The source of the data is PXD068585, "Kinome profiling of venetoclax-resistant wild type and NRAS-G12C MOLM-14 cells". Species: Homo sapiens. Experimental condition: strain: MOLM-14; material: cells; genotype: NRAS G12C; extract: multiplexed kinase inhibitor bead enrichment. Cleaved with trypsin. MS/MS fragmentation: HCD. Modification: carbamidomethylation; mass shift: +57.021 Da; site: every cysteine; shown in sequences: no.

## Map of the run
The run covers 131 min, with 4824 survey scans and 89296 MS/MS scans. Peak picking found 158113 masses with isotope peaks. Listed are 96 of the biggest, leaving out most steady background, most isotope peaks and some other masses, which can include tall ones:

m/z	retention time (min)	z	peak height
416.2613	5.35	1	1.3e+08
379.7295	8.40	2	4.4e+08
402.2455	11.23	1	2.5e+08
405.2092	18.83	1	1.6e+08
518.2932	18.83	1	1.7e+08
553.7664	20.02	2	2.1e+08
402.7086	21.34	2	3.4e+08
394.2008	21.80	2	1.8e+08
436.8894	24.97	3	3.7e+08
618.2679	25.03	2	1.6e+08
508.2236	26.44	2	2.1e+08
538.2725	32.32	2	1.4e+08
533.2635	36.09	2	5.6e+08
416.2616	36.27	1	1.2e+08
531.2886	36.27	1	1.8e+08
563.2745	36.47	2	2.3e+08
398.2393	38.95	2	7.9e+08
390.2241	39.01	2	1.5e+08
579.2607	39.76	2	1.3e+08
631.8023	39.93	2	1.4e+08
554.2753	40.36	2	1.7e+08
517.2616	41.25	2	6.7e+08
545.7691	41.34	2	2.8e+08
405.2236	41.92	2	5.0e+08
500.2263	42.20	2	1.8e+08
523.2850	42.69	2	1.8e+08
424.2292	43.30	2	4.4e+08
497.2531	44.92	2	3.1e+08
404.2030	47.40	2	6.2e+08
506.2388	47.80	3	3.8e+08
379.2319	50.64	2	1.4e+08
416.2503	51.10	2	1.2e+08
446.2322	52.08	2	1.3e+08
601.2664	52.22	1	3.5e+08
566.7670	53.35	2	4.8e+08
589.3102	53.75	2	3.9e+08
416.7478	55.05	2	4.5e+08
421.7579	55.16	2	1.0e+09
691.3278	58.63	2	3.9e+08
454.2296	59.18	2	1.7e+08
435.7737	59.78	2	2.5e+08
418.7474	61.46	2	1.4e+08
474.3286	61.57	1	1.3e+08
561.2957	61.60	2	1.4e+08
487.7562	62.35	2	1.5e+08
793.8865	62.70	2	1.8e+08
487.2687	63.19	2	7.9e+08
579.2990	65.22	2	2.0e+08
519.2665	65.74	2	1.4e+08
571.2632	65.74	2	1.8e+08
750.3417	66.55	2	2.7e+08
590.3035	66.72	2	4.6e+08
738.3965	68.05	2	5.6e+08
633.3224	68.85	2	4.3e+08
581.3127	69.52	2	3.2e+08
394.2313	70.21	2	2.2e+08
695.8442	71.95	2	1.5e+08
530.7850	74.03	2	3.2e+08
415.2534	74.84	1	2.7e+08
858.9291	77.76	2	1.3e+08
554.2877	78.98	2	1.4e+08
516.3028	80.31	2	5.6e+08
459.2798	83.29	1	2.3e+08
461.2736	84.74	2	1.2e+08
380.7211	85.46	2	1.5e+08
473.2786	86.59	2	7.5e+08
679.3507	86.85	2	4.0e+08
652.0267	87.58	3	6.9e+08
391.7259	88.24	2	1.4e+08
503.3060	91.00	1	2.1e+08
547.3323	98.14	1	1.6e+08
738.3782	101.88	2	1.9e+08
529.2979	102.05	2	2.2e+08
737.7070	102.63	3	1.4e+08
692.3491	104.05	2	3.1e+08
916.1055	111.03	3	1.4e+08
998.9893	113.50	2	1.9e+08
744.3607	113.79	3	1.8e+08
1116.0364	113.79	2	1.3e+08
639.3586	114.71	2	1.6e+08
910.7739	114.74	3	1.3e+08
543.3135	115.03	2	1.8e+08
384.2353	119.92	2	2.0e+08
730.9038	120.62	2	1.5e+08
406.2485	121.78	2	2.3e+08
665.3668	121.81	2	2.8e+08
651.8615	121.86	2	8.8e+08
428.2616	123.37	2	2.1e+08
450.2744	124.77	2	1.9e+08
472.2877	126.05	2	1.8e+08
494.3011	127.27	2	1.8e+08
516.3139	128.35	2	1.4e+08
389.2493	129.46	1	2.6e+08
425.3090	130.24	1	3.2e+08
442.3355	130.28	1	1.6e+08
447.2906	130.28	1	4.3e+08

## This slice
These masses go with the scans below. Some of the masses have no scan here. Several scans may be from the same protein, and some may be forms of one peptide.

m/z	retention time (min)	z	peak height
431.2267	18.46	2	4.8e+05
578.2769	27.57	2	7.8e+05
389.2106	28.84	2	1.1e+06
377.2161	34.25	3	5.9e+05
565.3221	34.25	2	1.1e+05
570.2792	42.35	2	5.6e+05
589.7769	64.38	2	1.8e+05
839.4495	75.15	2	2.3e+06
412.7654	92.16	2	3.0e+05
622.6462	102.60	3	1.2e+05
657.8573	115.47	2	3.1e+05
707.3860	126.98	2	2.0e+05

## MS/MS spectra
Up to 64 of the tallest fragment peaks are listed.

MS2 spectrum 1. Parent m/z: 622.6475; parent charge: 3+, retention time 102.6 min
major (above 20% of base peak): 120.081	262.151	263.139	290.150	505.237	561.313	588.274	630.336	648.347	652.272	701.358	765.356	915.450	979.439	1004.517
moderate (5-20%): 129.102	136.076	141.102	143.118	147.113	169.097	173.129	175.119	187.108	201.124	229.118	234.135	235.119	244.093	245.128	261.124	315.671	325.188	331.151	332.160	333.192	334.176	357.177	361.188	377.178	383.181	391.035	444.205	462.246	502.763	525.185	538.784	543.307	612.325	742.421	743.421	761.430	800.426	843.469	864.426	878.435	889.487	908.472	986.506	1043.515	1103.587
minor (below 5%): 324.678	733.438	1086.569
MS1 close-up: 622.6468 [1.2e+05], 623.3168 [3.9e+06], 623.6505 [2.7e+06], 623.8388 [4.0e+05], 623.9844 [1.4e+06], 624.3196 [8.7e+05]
Likeliest peptide: IERLFDPEYLNPDSR at M+2
Estimated confidence: 80%
Identified fragments: 120.081 imm(F) | 136.076 imm(Y) | 175.119 y1 | 245.128 y2-NH3 | 262.151 y2 | 377.178 y3 | 588.274 y5 | 701.358 y6 | 864.426 y7

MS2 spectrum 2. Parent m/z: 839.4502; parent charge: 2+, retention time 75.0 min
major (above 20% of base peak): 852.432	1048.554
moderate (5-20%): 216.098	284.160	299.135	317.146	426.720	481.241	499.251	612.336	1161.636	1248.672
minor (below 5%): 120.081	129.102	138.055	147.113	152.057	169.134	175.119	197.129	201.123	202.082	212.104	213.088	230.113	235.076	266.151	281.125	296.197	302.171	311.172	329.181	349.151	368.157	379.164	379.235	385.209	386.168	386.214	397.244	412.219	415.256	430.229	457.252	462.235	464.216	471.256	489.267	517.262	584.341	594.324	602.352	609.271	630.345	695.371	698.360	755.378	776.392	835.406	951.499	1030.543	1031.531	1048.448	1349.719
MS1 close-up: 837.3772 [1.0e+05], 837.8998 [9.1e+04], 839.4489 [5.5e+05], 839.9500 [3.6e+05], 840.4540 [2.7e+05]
Likeliest peptide: ISQTSLPVPGPGSGPQR
Estimated confidence: 99%
Identified fragments: 169.134 internal PV-CO | 175.119 y1 | 197.129 internal PV | 201.123 b2 | 202.082 internal GSG | 212.104 internal GPG | 216.098 internal SQ | 230.113 internal QT | 284.160 internal TSL-H2O | 299.135 internal GPGS | 302.171 internal TSL | 311.172 b3-H2O | 317.146 internal SQT | 329.181 b3 | 397.244 internal SLPV | 412.219 b4-H2O | 426.720 y9++ | 430.229 b4 | 457.252 y4 | 489.267 a5 | 499.251 b5-H2O | 517.262 b5 | 602.352 a6 | 612.336 b6-H2O | 630.345 b6 | 698.360 y7 | 755.378 y8 | 835.406 y9-NH3 | 852.432 y9 | 951.499 y10 | 1030.543 y11-H2O | 1031.531 y11-NH3 | 1048.554 y11 | 1161.636 y12 | 1248.672 y13 | 1349.719 y14

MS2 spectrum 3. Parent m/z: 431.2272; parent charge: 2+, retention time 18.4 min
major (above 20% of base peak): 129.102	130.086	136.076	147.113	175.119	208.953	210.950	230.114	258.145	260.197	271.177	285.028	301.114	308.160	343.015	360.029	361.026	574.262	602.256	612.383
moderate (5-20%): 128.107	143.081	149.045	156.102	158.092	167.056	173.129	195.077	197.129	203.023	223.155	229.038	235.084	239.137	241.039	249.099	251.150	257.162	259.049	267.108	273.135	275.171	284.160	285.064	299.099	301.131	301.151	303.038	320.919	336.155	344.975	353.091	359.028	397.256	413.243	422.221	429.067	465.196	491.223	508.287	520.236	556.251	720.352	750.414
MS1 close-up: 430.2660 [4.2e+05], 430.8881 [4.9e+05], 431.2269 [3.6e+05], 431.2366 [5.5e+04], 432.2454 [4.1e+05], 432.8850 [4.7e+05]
Likeliest peptide: FTSEHIK
Estimated confidence: 90%
Identified fragments: 129.102 y1-H2O | 130.086 y1-NH3 | 147.113 y1 | 260.197 y2 | 308.160 a3 | 336.155 b3 | 397.256 y3 | 422.221 precursor-H2O++ | 465.196 b4 | 508.287 y4-H2O | 574.262 a5 | 602.256 b5

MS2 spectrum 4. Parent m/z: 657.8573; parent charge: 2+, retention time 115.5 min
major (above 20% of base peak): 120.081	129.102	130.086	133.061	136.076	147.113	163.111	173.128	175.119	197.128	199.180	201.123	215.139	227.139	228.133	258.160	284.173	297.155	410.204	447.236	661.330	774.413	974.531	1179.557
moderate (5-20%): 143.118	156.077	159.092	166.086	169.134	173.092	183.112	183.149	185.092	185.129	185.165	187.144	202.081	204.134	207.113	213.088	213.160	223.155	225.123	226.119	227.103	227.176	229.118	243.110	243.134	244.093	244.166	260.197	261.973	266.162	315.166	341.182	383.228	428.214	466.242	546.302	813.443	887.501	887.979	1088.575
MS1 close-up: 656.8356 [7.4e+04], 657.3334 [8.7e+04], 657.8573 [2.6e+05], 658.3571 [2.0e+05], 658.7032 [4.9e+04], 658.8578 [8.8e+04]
Likeliest peptide: (ac)-ALNSIIDVYHK
Estimated confidence: 90%
Identified fragments: 129.102 y1-H2O | 130.086 y1-NH3 | 136.076 imm(Y) | 147.113 y1 | 227.139 b2 | 266.162 y2-H2O | 284.173 y2 | 297.155 internal LNS-H2O | 315.166 internal LNS | 341.182 b3 | 410.204 b4-H2O | 428.214 b4 | 447.236 y3 | 546.302 y4 | 661.330 y5 | 774.413 y6 | 887.501 y7 | 974.531 y8 | 1088.575 y9

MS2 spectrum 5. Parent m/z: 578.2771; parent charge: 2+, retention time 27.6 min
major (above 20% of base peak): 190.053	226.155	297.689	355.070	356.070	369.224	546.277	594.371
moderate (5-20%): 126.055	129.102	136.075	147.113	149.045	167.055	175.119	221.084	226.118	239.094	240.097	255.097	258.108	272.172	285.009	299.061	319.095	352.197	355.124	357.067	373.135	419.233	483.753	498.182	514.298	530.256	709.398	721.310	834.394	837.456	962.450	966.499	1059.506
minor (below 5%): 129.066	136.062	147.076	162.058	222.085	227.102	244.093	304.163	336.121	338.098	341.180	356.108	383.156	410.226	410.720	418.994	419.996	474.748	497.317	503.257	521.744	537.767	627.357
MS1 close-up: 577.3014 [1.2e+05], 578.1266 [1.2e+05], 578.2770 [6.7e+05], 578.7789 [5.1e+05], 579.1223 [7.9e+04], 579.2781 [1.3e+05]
Likeliest peptide: (ac)-M(ox)EQDPKPPR
Estimated confidence: 99%
Identified fragments: 162.058 a1 | 175.119 y1 | 190.053 b1 | 226.155 internal PK | 240.097 internal EQ-H2O | 244.093 internal QD | 255.097 b2-CH4SO | 258.108 internal EQ | 272.172 y2 | 297.689 y5++ | 319.095 b2 | 341.180 internal DPK | 352.197 y3-NH3 | 355.124 internal EQD-H2O | 369.224 y3 | 373.135 internal EQD | 383.156 b3-CH4SO | 410.226 y7-H2O++ | 410.720 y7-NH3++ | 419.233 y7++ | 474.748 y8-H2O++ | 483.753 y8++ | 497.317 y4 | 498.182 b4-CH4SO | 546.277 precursor-CH4SO++ | 594.371 y5 | 709.398 y6 | 837.456 y7 | 966.499 y8

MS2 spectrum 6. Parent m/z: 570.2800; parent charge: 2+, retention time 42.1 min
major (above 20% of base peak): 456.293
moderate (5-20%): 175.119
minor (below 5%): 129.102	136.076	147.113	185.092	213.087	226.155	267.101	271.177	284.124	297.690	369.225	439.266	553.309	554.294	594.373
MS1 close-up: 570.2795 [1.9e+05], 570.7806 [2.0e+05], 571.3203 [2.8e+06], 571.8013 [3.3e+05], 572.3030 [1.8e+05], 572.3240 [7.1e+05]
Relative to scan 5, this peptide measures about 15.99 Da lighter. Shared peaks include that scan's y1, y3, y5 and y5++.
Likeliest peptide: (ac)-MEQDPKPPR
Estimated confidence: 90%
Identified fragments: 175.119 y1 | 297.690 y5++ | 369.225 y3 | 594.373 y5

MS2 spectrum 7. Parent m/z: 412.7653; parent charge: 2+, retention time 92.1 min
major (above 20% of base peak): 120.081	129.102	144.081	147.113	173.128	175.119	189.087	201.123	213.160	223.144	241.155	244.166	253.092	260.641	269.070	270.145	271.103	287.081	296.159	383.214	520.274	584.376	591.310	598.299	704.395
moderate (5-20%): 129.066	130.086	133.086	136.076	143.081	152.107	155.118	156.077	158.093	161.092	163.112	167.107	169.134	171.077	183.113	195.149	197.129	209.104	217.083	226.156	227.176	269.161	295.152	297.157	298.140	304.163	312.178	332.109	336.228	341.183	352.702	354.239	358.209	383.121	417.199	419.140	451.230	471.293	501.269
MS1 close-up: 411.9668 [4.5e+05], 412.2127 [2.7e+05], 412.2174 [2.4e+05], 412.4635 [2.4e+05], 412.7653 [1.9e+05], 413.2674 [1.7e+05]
Likeliest peptide: LVPGLTPK
Estimated confidence: 90%
Identified fragments: 129.102 y1-H2O | 130.086 y1-NH3 | 147.113 y1 | 195.149 b2-H2O | 213.160 b2 | 226.156 y2-H2O | 244.166 y2

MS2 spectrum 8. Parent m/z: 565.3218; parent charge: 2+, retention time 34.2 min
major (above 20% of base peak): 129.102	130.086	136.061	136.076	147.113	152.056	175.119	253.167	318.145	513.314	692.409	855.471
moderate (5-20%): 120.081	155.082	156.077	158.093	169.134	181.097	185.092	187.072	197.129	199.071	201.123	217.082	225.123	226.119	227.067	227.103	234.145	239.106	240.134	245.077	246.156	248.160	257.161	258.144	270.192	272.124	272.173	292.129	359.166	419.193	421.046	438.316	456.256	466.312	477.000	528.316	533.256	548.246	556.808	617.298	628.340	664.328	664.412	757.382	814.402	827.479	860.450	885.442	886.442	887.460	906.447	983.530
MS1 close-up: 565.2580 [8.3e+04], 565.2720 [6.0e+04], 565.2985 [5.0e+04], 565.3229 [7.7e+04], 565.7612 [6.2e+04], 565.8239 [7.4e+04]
Likeliest peptide: IRPVPEYQK
Estimated confidence: 99%
Identified fragments: 129.102 y1-H2O | 130.086 y1-NH3 | 136.076 imm(Y) | 147.113 y1 | 253.167 b2-NH3 | 257.161 y2-H2O | 258.144 y2-NH3 | 270.192 b2 | 438.316 a4 | 466.312 b4 | 556.808 precursor-NH3++ | 664.328 y5 | 664.412 a6 | 692.409 b6 | 827.479 a7 | 855.471 b7 | 860.450 y7 | 983.530 b8

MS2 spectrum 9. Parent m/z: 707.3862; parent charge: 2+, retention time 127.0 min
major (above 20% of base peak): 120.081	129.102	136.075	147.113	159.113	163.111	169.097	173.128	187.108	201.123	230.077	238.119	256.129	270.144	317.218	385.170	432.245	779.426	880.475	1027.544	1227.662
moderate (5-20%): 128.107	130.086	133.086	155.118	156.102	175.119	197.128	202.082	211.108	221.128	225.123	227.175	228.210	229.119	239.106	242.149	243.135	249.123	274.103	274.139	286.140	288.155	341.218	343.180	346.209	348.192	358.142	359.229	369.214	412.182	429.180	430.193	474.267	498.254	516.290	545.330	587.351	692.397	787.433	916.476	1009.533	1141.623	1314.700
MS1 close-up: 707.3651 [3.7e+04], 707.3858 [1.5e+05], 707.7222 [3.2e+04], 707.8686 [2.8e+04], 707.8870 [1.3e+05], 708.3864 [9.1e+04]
Likeliest peptide: VSSIFTSFLDGLK
Estimated confidence: 99%
Identified fragments: 120.081 imm(F) | 129.102 y1-H2O | 130.086 y1-NH3 | 147.113 y1 | 159.113 a2 | 169.097 b2-H2O | 173.128 internal SI-CO | 187.108 b2 | 201.123 internal SI | 221.128 internal FT-CO | 229.119 internal LD | 249.123 internal FT | 256.129 b3-H2O | 270.144 internal SSI-H2O | 274.139 b3 | 286.140 internal LDG | 288.155 internal SSI | 317.218 y3 | 348.192 internal SIF | 369.214 b4-H2O | 432.245 y4 | 545.330 y5 | 692.397 y6 | 779.426 y7 | 880.475 y8 | 1009.533 y9-H2O | 1027.544 y9 | 1227.662 y11 | 1314.700 y12

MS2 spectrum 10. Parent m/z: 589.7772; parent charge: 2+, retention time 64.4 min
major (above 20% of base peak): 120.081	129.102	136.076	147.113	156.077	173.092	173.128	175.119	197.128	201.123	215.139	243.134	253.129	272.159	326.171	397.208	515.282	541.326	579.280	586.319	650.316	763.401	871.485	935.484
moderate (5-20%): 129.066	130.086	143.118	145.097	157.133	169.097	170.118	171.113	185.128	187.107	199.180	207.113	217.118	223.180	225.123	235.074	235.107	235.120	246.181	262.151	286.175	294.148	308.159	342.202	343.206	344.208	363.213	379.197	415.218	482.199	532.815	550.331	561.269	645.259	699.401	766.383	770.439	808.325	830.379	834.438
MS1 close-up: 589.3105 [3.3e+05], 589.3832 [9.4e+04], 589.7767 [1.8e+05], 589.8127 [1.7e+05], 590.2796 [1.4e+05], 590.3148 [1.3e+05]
Likeliest peptide: SIAVYYDNPH
Estimated confidence: 99%
Identified fragments: 136.076 imm(Y) | 156.077 y1 | 173.128 a2 | 201.123 b2 | 235.120 y2-H2O | 253.129 y2 | 272.159 b3 | 482.199 y4 | 645.259 y5 | 808.325 y6

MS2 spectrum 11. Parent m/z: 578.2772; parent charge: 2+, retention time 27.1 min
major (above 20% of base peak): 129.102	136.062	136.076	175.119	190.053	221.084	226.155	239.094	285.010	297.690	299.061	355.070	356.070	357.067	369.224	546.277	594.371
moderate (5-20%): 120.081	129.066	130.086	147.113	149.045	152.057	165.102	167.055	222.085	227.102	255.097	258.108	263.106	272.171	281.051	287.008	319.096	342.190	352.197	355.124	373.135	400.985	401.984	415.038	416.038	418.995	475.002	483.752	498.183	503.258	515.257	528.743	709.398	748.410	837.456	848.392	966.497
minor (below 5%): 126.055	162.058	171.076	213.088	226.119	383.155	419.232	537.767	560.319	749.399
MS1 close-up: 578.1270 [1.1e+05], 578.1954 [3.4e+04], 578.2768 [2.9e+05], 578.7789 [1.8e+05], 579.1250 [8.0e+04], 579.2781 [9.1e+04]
The same precursor as scan 5. Recurring here: scan 5's y3, y5, y5++, y6, y7, y7++, y8 and y8++.
Likeliest peptide: (ac)-M(ox)EQDPKPPR
Estimated confidence: 99%
Identified fragments: 162.058 a1 | 175.119 y1 | 190.053 b1 | 255.097 b2-CH4SO | 272.171 y2 | 297.690 y5++ | 319.096 b2 | 352.197 y3-NH3 | 355.124 internal EQD-H2O | 369.224 y3 | 373.135 internal EQD | 383.155 b3-CH4SO | 419.232 y7++ | 483.752 y8++ | 498.183 b4-CH4SO | 546.277 precursor-CH4SO++ | 594.371 y5 | 709.398 y6 | 837.456 y7 | 966.497 y8

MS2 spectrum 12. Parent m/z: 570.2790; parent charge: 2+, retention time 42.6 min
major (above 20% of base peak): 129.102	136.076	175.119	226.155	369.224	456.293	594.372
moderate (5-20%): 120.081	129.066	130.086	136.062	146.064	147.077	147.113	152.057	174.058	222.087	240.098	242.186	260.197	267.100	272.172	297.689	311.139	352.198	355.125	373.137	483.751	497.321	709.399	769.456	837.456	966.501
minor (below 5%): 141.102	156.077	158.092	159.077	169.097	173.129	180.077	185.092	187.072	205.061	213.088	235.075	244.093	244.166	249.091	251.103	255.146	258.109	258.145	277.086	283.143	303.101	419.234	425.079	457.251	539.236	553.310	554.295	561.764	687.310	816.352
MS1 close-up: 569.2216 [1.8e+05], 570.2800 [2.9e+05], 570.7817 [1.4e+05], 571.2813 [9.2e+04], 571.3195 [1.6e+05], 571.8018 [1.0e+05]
Same precursor as scan 6. The peaks in common include scan 6's y1, y3, y5 and y5++.
Likeliest peptide: (ac)-MEQDPKPPR
Estimated confidence: 99%
Identified fragments: 146.064 a1 | 158.092 y1-NH3 | 174.058 b1 | 175.119 y1 | 255.146 y2-NH3 | 272.172 y2 | 297.689 y5++ | 303.101 b2 | 352.198 y3-NH3 | 355.125 internal EQD-H2O | 369.224 y3 | 373.137 internal EQD | 419.234 y7++ | 483.751 y8++ | 497.321 y4 | 561.764 precursor-NH3++ | 594.372 y5 | 709.399 y6 | 837.456 y7 | 966.501 y8

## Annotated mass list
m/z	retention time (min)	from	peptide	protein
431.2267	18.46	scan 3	FTSEHIK	SNRNP200
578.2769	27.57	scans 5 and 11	(ac)-M(ox)EQDPKPPR	RPS6KA1
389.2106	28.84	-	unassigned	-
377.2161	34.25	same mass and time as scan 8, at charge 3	IRPVPEYQK	AGPS
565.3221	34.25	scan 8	IRPVPEYQK	AGPS
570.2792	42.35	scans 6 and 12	(ac)-MEQDPKPPR	RPS6KA1
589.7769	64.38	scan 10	SIAVYYDNPH	TEX264
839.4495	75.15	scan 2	ISQTSLPVPGPGSGPQR	RPS6KA1
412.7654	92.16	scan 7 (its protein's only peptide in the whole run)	LVPGLTPK	SANBR (rests on one peptide)
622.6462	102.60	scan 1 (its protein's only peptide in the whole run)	IERLFDPEYLNPDSR at M+2 (uncertain)	SANBR, if the peptide is right (rests on one peptide)
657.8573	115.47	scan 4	(ac)-ALNSIIDVYHK	S100A8
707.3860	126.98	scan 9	VSSIFTSFLDGLK	AGPS

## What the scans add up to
- Scans 2, 5, 6, 11 and 12: 2 peptides of Isoform 2 of Ribosomal protein S6 kinase alpha-1 (RPS6KA1, Q15418-2). These scans cover residues 1-9 and 27-43 of its 744 residues.
- Scans 8 and 9: 2 peptides of Alkyldihydroxyacetonephosphate synthase, peroxisomal (AGPS, O00116). These scans cover residues 381-389 and 436-448 of its 658 residues.